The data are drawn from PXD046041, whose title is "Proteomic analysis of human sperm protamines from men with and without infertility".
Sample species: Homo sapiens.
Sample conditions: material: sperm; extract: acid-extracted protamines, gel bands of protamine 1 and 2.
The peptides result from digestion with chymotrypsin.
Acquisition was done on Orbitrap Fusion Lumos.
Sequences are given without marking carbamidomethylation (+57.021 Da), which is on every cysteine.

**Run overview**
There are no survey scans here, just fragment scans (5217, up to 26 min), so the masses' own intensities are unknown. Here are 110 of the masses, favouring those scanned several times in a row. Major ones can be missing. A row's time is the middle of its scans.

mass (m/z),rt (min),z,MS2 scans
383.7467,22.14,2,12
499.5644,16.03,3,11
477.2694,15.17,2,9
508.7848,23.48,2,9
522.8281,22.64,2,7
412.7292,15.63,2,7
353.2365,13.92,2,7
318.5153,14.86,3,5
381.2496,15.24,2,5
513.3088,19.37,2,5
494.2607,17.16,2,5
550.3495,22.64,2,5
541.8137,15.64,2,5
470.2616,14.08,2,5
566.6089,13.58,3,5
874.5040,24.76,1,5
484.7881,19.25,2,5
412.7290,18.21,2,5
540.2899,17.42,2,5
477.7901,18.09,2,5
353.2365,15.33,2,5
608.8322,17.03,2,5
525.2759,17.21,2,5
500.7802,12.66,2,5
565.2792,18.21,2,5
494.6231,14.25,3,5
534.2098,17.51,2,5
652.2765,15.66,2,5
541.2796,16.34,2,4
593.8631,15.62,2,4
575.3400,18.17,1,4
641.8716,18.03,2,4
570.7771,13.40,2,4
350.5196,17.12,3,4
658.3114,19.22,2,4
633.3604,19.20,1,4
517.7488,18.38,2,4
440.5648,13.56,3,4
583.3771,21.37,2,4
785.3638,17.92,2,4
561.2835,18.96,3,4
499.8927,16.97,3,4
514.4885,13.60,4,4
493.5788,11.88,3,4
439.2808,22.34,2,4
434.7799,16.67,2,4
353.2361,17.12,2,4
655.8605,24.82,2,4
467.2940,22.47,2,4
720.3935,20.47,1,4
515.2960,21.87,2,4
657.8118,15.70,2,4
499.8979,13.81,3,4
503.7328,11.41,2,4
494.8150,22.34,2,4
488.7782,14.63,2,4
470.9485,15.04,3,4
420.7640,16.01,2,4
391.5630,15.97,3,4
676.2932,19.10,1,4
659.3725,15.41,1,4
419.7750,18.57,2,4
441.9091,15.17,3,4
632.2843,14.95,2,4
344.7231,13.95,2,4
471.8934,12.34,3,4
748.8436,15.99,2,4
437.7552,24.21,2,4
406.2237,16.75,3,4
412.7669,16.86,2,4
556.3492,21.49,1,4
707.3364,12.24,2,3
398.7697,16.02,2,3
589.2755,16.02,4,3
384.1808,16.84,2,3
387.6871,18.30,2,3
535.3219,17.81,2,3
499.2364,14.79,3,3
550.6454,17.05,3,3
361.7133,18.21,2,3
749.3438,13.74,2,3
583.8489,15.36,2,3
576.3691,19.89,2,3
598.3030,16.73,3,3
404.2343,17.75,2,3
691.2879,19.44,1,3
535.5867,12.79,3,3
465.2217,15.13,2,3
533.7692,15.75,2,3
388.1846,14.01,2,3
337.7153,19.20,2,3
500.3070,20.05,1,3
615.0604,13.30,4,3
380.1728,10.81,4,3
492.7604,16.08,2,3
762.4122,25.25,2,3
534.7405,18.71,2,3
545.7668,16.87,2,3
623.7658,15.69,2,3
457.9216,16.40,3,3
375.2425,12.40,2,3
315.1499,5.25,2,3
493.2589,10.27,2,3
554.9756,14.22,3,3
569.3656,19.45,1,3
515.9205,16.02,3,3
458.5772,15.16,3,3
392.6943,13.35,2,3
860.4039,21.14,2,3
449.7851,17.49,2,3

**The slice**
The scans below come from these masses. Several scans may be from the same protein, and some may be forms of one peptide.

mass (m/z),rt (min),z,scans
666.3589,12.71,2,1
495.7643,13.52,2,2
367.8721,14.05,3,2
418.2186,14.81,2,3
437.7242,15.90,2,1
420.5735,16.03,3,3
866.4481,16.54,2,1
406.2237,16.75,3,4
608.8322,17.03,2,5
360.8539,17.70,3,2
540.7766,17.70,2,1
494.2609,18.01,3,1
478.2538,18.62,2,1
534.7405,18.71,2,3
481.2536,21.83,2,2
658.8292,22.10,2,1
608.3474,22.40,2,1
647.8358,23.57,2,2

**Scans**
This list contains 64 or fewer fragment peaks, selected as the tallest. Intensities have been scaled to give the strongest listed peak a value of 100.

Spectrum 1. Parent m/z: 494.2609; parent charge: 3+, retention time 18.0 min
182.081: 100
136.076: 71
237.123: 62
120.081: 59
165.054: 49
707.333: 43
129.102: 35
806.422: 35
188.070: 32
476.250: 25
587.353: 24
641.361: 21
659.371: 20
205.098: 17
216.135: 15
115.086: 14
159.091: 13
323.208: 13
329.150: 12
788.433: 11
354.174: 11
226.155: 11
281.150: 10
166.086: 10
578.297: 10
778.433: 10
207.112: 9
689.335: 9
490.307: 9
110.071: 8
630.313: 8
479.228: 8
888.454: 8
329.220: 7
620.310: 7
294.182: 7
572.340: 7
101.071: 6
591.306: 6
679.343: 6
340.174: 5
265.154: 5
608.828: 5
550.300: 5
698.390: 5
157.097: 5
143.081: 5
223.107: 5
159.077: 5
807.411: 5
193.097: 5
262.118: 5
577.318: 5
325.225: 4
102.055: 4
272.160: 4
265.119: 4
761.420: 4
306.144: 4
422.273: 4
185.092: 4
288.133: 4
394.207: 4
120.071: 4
Fragment ions:
102.055: imm E
120.081: imm F
136.076: imm Y
166.086: y1
237.123: a2
265.119: b2
265.154: y2
294.182: y5++
323.208: int. PPK
325.225: int. PKV
329.220: int. SKI
422.273: int. PPKV
490.307: y4
587.353: y5
608.828: y11++
698.390: y6-H2O
888.454: y8
Possible peptides:
- TYSKIGDEPPKVF (confidence 0.90)

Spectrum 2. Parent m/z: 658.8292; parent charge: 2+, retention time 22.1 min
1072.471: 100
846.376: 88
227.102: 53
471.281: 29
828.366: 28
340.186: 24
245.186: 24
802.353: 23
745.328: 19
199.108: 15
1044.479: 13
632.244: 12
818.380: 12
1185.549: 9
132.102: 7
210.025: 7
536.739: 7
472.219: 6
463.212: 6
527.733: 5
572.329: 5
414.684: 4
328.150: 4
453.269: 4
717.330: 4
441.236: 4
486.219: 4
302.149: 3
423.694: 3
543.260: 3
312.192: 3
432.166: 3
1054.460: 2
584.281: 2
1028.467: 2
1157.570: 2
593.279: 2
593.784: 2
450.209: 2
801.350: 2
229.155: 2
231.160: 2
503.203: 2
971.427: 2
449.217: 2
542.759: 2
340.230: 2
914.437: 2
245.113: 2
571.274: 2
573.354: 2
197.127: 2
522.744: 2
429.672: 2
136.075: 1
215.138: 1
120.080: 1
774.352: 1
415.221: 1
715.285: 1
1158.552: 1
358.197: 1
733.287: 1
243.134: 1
Fragment ions:
132.102: y1
197.127: int. LT-H2O
199.108: int. TP
215.138: int. LT
227.102: int. PE
243.134: int. EL
245.186: y2
312.192: int. LTP
328.150: int. TPE
340.186: int. PEL
414.684: b7-H2O++
415.221: int. AELT
423.694: b7++
432.166: b3
441.236: int. ELTP
453.269: y4-H2O
463.212: b8-H2O++
471.281: y4
472.219: b8++
503.203: b4
527.733: b9-H2O++
536.739: b9++
572.329: y5
584.281: b10-H2O++
593.279: b10++
593.784: b10++ iso1
632.244: b5
717.330: a6
745.328: b6
818.380: a7
828.366: b7-H2O
846.376: b7
1044.479: a9
1054.460: b9-H2O
1072.471: b9
1185.549: b10
Possible peptides:
- CN(+0.98)RAELTPELL (confidence 0.99)

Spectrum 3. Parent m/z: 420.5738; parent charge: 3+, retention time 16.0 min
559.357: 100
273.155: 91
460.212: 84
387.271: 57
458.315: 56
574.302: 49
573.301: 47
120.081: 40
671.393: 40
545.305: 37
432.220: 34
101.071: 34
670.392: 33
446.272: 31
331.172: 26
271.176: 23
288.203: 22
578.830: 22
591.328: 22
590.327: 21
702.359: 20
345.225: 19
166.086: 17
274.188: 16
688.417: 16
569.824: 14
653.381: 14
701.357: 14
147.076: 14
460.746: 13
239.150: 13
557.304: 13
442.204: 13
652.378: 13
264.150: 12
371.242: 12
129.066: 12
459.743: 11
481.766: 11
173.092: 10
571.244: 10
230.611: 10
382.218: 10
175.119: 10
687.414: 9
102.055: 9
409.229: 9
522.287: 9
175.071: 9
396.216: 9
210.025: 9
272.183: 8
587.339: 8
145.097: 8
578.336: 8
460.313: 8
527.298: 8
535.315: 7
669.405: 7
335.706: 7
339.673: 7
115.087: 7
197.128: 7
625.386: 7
Fragment ions:
101.071: imm Q
102.055: imm E
147.076: a2
175.071: b2
230.611: b4++
271.176: y2-NH3
288.203: y2
331.172: b3
387.271: y3
432.220: a4
442.204: b4-H2O
460.212: b4
545.305: a5
559.357: y5
573.301: b5
669.405: y6-H2O
670.392: y6-NH3
687.414: y6
701.357: b6
Possible peptides:
- SSREIQTAVRL (confidence 0.90)

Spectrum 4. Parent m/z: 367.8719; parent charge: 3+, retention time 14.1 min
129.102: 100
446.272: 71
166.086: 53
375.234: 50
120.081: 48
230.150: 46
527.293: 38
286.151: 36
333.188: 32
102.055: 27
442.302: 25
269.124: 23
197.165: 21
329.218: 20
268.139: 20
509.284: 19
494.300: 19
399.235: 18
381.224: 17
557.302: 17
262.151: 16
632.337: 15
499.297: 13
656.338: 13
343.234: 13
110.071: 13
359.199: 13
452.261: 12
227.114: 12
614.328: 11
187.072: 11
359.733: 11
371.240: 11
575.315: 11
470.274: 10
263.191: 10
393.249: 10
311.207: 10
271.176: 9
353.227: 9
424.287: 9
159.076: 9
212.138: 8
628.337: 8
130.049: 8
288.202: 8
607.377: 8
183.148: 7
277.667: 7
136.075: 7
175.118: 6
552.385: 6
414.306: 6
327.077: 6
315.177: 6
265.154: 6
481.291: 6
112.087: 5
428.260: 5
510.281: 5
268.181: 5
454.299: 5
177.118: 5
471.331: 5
Fragment ions:
102.055: a1
112.087: imm R-NH3
159.076: int. AS
187.072: int. GE
268.139: b2-H2O
269.124: b2-NH3
271.176: y2-NH3
286.151: b2
288.202: y2
315.177: int. ASR
371.240: a3
375.234: y3
381.224: b3-H2O
399.235: b3
428.260: y4-H2O
446.272: y4
452.261: b4-H2O
470.274: b4
499.297: a5
509.284: b5-H2O
527.293: b5
557.302: y5-H2O
575.315: y5
614.328: y6-H2O
628.337: a6
632.337: y6
656.338: b6
Possible peptides:
- ERIAGEASRL (confidence 0.99)

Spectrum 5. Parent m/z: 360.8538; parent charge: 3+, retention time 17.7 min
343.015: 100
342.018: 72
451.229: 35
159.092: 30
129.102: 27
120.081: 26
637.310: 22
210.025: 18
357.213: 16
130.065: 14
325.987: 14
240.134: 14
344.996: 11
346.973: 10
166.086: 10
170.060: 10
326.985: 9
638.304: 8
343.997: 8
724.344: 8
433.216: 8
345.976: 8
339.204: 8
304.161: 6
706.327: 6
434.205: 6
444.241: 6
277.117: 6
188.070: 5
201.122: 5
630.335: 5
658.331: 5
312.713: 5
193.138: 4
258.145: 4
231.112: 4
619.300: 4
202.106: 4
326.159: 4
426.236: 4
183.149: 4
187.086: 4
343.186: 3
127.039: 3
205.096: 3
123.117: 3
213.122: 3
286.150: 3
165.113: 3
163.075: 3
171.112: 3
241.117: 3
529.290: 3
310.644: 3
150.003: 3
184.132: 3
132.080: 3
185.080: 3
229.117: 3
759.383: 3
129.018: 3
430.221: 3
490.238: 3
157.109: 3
Fragment ions:
120.081: imm F
159.092: imm W
166.086: y1
240.134: b2-H2O
241.117: b2-NH3
258.145: b2
277.117: y2-H2O
310.644: y4-NH3++
339.204: b3-H2O
357.213: b3
426.236: b4-H2O
430.221: int. SWR
433.216: y3-H2O
434.205: y3-NH3
444.241: b4
451.229: y3
529.290: int. VSWR
619.300: y4-H2O
637.310: y4
706.327: y5-H2O
724.344: y5
Possible peptides:
- KEVSWREF (confidence 0.99)

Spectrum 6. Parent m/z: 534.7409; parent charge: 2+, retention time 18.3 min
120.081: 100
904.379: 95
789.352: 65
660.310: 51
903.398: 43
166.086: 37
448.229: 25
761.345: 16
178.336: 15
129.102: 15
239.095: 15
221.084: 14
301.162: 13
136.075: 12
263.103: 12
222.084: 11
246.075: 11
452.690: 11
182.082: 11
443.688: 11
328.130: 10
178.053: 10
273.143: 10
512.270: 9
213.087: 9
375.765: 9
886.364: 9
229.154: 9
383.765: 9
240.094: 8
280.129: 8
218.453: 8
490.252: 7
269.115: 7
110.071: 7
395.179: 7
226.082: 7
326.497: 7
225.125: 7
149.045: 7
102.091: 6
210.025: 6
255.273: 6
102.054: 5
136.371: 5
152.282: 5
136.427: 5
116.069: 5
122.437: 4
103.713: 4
Fragment ions:
102.054: imm E
120.081: imm F
166.086: y1
213.087: int. PD
263.103: y2-NH3
273.143: b5++
280.129: y2
301.162: b3
395.179: b7++
443.688: b8-NH3++
448.229: b4
660.310: b6
789.352: b7
886.364: b8-NH3
903.398: b8
Possible peptides:
- GSRFPDENF (confidence 0.99)

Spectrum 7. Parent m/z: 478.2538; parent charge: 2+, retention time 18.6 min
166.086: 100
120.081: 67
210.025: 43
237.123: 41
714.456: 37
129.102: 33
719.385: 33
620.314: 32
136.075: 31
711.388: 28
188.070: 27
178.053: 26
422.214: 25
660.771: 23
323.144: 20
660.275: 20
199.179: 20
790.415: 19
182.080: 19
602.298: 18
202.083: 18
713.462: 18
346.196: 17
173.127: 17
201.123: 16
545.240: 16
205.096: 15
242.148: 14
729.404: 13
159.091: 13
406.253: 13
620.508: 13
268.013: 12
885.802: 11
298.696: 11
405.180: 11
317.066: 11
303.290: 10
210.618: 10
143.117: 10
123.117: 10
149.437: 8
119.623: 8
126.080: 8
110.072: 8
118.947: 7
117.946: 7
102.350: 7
Fragment ions:
110.072: imm H
120.081: imm F
166.086: y1
237.123: y2
323.144: b3
422.214: b4
602.298: b6-H2O
620.314: b6
719.385: b7
790.415: b8
Possible peptides:
- QGHVPTVAF (confidence 0.99)

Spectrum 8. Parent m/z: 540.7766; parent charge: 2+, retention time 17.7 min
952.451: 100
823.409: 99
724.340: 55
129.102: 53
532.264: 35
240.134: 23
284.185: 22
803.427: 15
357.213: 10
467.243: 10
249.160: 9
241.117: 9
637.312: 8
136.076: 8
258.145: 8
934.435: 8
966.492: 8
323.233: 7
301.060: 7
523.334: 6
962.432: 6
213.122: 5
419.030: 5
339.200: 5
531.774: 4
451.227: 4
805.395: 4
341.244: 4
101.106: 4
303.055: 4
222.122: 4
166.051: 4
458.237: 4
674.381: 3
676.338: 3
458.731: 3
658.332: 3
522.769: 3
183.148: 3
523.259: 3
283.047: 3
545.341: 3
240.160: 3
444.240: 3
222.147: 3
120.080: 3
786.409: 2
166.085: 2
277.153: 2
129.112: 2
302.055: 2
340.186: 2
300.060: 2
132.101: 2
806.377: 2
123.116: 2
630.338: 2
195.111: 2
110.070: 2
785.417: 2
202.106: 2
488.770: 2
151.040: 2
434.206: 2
The same neutral mass as scan 5, at another charge and at about the same time. Shared peaks include scan 5's b2, b3, b4, y1, y3, y4 and y5.
Fragment ions:
101.106: a1
120.080: imm F
129.112: imm R
166.085: y1
240.134: b2-H2O
241.117: b2-NH3
258.145: b2
339.200: b3-H2O
340.186: b3-NH3
357.213: b3
434.206: y3-NH3
444.240: b4
451.227: y3
458.237: b7++
531.774: parent-H2O++
532.264: parent-NH3++
637.312: y4
724.340: y5
805.395: y6-H2O
806.377: y6-NH3
823.409: y6
934.435: y7-H2O
952.451: y7
Possible peptides:
- KEVSWREF (confidence 0.99)

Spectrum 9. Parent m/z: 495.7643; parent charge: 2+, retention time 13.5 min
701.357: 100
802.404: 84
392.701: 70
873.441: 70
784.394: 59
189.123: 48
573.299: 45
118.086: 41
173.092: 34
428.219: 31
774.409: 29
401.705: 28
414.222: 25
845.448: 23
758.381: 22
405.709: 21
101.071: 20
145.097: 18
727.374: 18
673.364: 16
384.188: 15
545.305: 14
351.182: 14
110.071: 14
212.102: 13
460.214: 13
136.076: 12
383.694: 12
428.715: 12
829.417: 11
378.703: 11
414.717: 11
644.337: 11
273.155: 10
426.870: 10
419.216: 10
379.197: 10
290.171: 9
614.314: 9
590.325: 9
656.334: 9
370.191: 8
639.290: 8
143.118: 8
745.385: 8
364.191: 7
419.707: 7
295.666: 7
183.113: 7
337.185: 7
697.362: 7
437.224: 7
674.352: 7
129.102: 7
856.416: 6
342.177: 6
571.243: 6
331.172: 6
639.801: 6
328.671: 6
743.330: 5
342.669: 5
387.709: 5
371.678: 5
Against scan 3, the neutral mass is about 269.19 Da lighter. Shared peaks include scan 3's b3, b4, b5 and b6. Moved by the same mass: scan 3's y3 to 118.086 (y1 here), y5 to 290.171 (y3 here).
Fragment ions:
101.071: imm Q
118.086: y1
145.097: int. TA-CO
173.092: int. TA
189.123: y2
290.171: y3
331.172: b3
342.177: b6-H2O++
342.669: b6-NH3++
351.182: b6++
392.701: b7-H2O++
401.705: b7++
428.219: b8-H2O++
428.715: b8-NH3++
437.224: b8++
460.214: b4
545.305: a5
573.299: b5
673.364: a6
701.357: b6
774.409: a7
784.394: b7-H2O
802.404: b7
845.448: a8
856.416: b8-NH3
873.441: b8
Possible peptides:
- SSREIQTAV (confidence 0.90)

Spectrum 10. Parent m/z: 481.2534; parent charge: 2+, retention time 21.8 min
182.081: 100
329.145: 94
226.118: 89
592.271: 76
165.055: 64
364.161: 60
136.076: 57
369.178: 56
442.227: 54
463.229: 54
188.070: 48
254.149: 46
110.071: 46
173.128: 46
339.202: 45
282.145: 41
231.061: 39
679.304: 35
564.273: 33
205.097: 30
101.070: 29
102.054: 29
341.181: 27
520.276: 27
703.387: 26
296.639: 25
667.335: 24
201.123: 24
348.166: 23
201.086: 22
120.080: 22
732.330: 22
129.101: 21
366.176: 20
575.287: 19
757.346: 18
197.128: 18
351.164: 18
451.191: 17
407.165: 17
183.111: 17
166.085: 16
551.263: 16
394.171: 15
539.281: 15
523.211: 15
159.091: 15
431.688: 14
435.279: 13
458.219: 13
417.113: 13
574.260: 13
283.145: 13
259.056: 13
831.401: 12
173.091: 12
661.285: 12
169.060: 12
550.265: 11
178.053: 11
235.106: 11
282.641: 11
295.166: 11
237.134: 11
Fragment ions:
101.070: imm Q
102.054: imm E
136.076: imm Y
173.091: a2
182.081: y1
201.086: b2
295.166: y2
329.145: b3
339.202: int. QLP
442.227: b4
520.276: y4
539.281: b5
667.335: b6
Possible peptides:
- AEQLPQIY (confidence 0.99)

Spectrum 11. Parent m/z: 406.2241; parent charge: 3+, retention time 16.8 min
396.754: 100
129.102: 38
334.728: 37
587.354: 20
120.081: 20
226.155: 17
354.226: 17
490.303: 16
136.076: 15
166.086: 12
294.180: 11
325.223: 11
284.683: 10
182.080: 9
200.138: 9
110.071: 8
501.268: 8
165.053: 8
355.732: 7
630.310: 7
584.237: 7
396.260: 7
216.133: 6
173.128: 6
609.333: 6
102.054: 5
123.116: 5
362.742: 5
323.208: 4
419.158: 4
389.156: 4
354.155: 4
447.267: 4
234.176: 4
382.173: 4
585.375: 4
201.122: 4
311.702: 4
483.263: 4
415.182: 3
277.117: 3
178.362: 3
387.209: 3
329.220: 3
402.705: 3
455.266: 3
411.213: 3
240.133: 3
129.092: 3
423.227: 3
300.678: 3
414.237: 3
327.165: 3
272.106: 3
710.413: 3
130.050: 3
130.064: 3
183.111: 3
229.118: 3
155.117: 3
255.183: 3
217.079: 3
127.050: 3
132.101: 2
Against scan 1, this peptide measures about 264.11 Da lighter. The peaks in common include that scan's y1, y4, y5 and y5++.
Fragment ions:
102.054: imm E
120.081: imm F
166.086: y1
216.133: b2
294.180: y5++
329.220: b3
483.263: b5-H2O
490.303: y4
501.268: b5
587.354: y5
630.310: b6
Possible peptides:
- SKIGDEPPKVF (confidence 0.99)

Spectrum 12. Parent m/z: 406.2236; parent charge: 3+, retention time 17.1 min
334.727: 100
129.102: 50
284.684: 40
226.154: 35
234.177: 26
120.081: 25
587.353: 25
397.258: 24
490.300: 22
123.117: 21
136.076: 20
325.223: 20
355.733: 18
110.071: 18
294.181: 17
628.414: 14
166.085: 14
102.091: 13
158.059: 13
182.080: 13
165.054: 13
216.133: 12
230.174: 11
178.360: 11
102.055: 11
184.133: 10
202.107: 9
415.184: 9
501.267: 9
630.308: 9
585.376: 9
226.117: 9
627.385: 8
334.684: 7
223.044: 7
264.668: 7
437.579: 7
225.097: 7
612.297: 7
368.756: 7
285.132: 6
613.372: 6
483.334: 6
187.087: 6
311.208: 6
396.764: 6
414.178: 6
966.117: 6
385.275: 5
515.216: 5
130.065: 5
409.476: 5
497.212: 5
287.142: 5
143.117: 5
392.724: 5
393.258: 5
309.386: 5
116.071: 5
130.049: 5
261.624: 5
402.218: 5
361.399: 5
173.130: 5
Same precursor as scan 11 and at about the same time. Shared peaks include that scan's b2, b5, b6, y1, y4, y5 and y5++.
Fragment ions:
102.055: imm E
120.081: imm F
166.085: y1
216.133: b2
294.181: y5++
311.208: b3-H2O
490.300: y4
501.267: b5
587.353: y5
612.297: b6-H2O
630.308: b6
Possible peptides:
- SKIGDEPPKVF (confidence 0.99)

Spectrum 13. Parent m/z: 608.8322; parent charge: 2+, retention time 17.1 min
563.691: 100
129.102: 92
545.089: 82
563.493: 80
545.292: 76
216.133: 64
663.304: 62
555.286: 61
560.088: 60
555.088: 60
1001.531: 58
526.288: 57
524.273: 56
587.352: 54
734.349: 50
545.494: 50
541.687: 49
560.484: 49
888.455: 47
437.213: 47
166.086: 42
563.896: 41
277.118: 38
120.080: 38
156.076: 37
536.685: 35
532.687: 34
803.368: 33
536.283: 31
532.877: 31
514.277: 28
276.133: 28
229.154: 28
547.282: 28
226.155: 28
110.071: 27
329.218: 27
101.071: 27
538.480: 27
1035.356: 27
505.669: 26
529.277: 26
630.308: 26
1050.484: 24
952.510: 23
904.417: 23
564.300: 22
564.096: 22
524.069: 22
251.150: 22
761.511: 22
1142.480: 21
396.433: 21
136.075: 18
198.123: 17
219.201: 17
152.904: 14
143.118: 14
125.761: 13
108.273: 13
The same neutral mass as scan 11, in a different charge state and at about the same time. The peaks in common include that scan's b2, b3, b6, y1 and y5.
Fragment ions:
120.080: imm F
166.086: y1
198.123: b2-H2O
216.133: b2
329.218: b3
526.288: b10++
587.352: y5
630.308: b6
888.455: y8
952.510: b9
1001.531: y9
Possible peptides:
- SKIGDEPPKVF (confidence 0.99)

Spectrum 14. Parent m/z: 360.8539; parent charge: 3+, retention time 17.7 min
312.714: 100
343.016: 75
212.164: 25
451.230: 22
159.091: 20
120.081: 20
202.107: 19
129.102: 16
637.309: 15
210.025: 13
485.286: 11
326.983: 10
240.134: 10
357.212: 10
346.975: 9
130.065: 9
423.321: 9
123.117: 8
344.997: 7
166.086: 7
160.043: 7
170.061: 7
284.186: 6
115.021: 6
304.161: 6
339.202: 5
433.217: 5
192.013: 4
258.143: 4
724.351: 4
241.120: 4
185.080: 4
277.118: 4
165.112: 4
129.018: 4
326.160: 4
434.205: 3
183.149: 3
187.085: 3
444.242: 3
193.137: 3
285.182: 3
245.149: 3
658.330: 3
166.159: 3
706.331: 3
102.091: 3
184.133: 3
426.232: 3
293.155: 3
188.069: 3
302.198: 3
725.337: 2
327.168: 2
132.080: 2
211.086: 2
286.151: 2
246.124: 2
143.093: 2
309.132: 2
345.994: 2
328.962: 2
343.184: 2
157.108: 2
Same precursor as scan 5 and at about the same time. The peaks in common include scan 5's b2, b3, b4, y1, y3 and y4.
Fragment ions:
120.081: imm F
159.091: imm W
166.086: y1
240.134: b2-H2O
241.120: b2-NH3
258.143: b2
277.118: y2-H2O
339.202: b3-H2O
357.212: b3
426.232: b4-H2O
433.217: y3-H2O
434.205: y3-NH3
444.242: b4
451.230: y3
637.309: y4
706.331: y5-H2O
Possible peptides:
- KEVSWREF (confidence 0.99)

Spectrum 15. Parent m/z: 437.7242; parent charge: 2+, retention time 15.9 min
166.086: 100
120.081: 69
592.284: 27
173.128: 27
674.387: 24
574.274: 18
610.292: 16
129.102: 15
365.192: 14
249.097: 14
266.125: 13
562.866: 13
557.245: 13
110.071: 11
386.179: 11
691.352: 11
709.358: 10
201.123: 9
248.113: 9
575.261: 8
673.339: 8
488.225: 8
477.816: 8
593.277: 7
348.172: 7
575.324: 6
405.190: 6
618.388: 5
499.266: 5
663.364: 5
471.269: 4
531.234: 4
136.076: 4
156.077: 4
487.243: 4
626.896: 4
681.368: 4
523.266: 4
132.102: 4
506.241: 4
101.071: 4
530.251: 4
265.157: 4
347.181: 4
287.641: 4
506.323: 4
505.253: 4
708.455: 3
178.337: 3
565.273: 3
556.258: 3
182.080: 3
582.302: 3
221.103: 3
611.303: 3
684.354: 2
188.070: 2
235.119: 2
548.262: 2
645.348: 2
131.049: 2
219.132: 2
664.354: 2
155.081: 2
Fragment ions:
101.071: a1
110.071: imm H
120.081: imm F
166.086: y1
248.113: b2-H2O
249.097: b2-NH3
265.157: y2
266.125: b2
347.181: b3-H2O
348.172: b3-NH3
365.192: b3
405.190: b4-NH3
505.253: b5-H2O
506.241: b5-NH3
523.266: b5
582.302: a6
592.284: b6-H2O
593.277: b6-NH3
610.292: b6
681.368: a7
691.352: b7-H2O
709.358: b7
Possible peptides:
- QHVGTSVF (confidence 0.99)

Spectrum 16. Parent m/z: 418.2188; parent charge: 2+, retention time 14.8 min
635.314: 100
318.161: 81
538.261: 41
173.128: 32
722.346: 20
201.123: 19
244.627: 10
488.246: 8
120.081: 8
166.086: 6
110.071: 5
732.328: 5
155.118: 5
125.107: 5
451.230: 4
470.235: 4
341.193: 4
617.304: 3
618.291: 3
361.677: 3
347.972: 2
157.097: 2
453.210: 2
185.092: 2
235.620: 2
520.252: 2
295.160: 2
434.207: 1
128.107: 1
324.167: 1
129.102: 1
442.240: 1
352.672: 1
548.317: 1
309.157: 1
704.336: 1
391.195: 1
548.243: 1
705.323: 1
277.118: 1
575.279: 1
Fragment ions:
120.081: imm F
157.097: int. SP-CO
166.086: y1
173.128: a2
185.092: int. SP
201.123: b2
277.118: y2-H2O
309.157: y5-H2O++
318.161: y5++
341.193: int. PSR
352.672: y6-H2O++
361.677: y6++
434.207: y3-NH3
451.230: y3
470.235: int. PSRE
520.252: y4-H2O
538.261: y4
617.304: y5-H2O
618.291: y5-NH3
635.314: y5
704.336: y6-H2O
705.323: y6-NH3
722.346: y6
Possible peptides:
- LSPSREF (confidence 0.99)

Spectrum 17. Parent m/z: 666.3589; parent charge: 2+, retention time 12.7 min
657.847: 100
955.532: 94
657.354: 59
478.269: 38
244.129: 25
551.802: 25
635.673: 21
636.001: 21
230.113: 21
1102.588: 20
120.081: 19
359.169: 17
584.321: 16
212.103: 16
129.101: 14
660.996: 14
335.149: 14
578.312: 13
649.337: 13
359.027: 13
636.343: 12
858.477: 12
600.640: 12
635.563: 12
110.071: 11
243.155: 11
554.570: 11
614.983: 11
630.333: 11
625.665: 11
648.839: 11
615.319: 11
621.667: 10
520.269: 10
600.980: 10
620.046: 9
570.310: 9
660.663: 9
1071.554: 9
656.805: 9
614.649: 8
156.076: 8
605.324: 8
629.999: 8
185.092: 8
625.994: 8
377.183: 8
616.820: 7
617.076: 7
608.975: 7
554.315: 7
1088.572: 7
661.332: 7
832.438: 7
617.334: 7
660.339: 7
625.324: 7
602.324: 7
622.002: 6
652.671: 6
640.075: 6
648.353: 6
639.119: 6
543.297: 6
Fragment ions:
120.081: imm F
185.092: int. PS
212.103: b2-H2O
230.113: b2
244.129: y2
359.169: b3-H2O
377.183: b3
478.269: y9++
551.802: y10++
584.321: b11-H2O++
602.324: y11++
657.354: parent-H2O++
657.847: parent-NH3++
858.477: y8
955.532: y9
1071.554: b10-NH3
1088.572: b10
1102.588: y10
Possible peptides:
- QTFPSGKRVSPQ (confidence 0.90)

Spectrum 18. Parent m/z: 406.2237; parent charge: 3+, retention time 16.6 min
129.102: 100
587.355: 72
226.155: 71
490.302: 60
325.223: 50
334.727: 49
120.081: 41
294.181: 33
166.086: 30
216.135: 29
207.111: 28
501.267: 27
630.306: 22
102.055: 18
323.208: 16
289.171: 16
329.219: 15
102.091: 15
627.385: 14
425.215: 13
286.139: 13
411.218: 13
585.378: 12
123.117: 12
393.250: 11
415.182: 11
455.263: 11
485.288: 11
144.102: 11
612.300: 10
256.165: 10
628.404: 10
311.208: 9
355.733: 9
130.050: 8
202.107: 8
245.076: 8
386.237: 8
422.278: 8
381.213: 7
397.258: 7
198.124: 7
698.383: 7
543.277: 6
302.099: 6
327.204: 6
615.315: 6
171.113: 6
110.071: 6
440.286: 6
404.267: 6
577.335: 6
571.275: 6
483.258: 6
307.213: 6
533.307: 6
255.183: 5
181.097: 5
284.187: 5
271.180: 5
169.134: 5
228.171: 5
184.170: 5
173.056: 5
Same precursor as scan 12 and at about the same time. Shared peaks include scan 12's b2, b5, b6, y1, y4, y5 and y5++.
Fragment ions:
102.055: imm E
120.081: imm F
166.086: y1
198.124: b2-H2O
216.135: b2
286.139: int. IGD
294.181: y5++
302.099: int. GDE
311.208: b3-H2O
323.208: int. PPK
325.223: int. PKV
329.219: b3
386.237: b4
393.250: y3
415.182: int. IGDE
422.278: int. PPKV
483.258: b5-H2O
490.302: y4
501.267: b5
587.355: y5
612.300: b6-H2O
630.306: b6
698.383: y6-H2O
Possible peptides:
- SKIGDEPPKVF (confidence 0.99)

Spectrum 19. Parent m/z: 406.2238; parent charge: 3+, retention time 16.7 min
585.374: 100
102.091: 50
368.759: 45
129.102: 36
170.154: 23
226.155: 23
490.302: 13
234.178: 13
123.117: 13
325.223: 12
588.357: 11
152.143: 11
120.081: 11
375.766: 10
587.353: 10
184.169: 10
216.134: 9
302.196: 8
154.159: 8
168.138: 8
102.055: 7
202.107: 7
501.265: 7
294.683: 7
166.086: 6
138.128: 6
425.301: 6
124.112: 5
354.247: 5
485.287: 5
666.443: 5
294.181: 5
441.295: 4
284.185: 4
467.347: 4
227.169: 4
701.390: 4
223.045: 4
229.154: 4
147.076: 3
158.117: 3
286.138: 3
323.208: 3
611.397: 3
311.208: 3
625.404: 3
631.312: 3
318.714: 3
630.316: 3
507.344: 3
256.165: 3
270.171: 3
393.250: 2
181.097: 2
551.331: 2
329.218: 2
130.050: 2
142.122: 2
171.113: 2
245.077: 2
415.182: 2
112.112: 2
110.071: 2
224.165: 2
Same neutral mass as scan 13, in a different charge state and at about the same time. The peaks in common include scan 13's b2, b3, y1 and y5.
Fragment ions:
102.055: imm E
120.081: imm F
166.086: y1
216.134: b2
294.181: y5++
311.208: b3-H2O
329.218: b3
393.250: y3
490.302: y4
501.265: b5
587.353: y5
Possible peptides:
- SKIGDEPPKVF (confidence 0.90)

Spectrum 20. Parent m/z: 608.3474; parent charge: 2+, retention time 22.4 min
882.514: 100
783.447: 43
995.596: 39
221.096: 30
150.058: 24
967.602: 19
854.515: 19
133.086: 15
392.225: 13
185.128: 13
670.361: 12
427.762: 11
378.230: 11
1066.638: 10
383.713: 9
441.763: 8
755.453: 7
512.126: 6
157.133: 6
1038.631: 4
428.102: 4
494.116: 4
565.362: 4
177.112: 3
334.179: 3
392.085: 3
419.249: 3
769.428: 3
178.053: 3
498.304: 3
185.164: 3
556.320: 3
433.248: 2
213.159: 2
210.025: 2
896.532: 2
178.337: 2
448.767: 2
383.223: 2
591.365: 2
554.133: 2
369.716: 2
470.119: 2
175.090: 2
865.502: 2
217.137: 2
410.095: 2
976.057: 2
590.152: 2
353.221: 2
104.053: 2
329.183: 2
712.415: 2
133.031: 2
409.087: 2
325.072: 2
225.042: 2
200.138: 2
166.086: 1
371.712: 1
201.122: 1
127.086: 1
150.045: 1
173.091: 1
Fragment ions:
104.053: imm M
150.058: y1
157.133: int. IA-CO
185.128: int. IA
185.164: int. LV-CO
213.159: int. LV
221.096: y2
329.183: int. LTN
334.179: y3
383.223: b7-H2O++
383.713: b7-NH3++
392.225: b7++
433.248: y4
441.763: b8++
498.304: b9++
556.320: b5
670.361: b6
755.453: a7
783.447: b7
854.515: a8
882.514: b8
967.602: a9
995.596: b9
1066.638: b10
Possible peptides:
- ANRLTNLVIAM (confidence 0.99)

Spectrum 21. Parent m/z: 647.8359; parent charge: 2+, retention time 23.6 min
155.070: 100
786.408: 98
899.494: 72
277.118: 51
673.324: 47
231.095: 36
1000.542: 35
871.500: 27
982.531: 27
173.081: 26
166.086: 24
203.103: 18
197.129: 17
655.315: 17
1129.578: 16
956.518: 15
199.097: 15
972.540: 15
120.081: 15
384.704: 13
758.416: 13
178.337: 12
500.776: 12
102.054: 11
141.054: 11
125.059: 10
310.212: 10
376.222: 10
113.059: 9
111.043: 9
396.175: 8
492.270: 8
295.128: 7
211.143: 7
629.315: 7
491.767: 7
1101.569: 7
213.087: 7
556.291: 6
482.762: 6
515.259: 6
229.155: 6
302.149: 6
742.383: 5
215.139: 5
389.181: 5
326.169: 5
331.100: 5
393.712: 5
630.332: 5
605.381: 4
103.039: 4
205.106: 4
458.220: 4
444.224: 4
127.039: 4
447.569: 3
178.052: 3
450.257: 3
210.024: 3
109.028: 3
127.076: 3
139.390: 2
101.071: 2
Fragment ions:
102.054: imm E
120.081: imm F
166.086: y1
197.129: int. TL-H2O
203.103: int. TE-CO
213.087: int. TE-H2O
215.139: int. TL
231.095: int. TE
277.118: y2-H2O
295.128: y2
384.704: b8-H2O++
393.712: b8++
396.175: y3
444.224: b4
450.257: b9++
491.767: b10-H2O++
492.270: b10-NH3++
500.776: b10++
515.259: b5
556.291: b11-H2O++
655.315: b7-H2O
673.324: b7
758.416: a8
786.408: b8
871.500: a9
899.494: b9
972.540: a10
982.531: b10-H2O
1000.542: b10
1129.578: b11
Possible peptides:
- (+42.01)-ASRSAGTLLTEF (confidence 0.99)

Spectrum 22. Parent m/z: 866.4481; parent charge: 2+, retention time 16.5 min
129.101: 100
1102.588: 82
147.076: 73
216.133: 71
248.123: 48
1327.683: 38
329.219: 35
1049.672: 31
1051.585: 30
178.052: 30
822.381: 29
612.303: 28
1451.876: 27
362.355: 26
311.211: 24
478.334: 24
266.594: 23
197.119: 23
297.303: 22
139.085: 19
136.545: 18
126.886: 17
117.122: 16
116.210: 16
Against scan 11, the neutral mass is about 515.23 Da heavier. Shared peaks include scan 11's b2 and b3. Moved by the same mass: scan 11's y5 to 1102.588 (y10 here).
Fragment ions:
147.076: y1
216.133: b2
248.123: y2
311.211: b3-H2O
329.219: b3
612.303: b6-H2O
1051.585: b10
1102.588: y10
Possible peptides:
- SKIGDEPPKVFQASTQ (confidence 0.90)

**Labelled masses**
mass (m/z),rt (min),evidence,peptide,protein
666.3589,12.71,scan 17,QTFPSGKRVSPQ,CIMIP2C
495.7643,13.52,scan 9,SSREIQTAV,-
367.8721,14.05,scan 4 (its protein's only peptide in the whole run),ERIAGEASRL,H2BC5 (or a close relative) (rests on one peptide)
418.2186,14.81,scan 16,LSPSREF,EDDM3B (or a close relative)
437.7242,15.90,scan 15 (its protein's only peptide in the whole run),QHVGTSVF,SDF2L1 (rests on one peptide)
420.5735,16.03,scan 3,SSREIQTAVRL,H2BC1
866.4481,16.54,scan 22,SKIGDEPPKVFQASTQ,MLF1
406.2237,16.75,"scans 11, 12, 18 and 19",SKIGDEPPKVF,MLF1
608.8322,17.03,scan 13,SKIGDEPPKVF,MLF1
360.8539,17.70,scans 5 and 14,KEVSWREF,EDDM3B
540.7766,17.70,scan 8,KEVSWREF,EDDM3B
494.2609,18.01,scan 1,TYSKIGDEPPKVF,MLF1
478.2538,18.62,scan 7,QGHVPTVAF,CIMIP2C
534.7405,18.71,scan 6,GSRFPDENF,PPIF
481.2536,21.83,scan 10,AEQLPQIY,ZPBP
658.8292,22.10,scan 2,CN(+0.98)RAELTPELL,ROPN1
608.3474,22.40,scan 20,ANRLTNLVIAM,AKAP3
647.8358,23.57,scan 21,(+42.01)-ASRSAGTLLTEF,CIMIP2C

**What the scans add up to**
- Scans 1, 11, 12, 13, 18, 19 and 22: 3 peptides of Myeloid leukemia factor 1 (MLF1, P58340). These scans cover residues 112-129 of its 268 residues.
- Scans 5, 8, 14 and 16: 2 peptides of Epididymal secretory protein E3-beta (EDDM3B, P56851). These scans cover residues 26-33 and 39-45 of its 147 residues. 1 of the peptides could also come from a close relative.
- Scans 7, 17 and 21: 3 peptides of Ciliary microtubule inner protein 2C (CIMIP2C, A6NJV1). These scans cover residues 2-13, 27-35 and 177-188 of its 201 residues.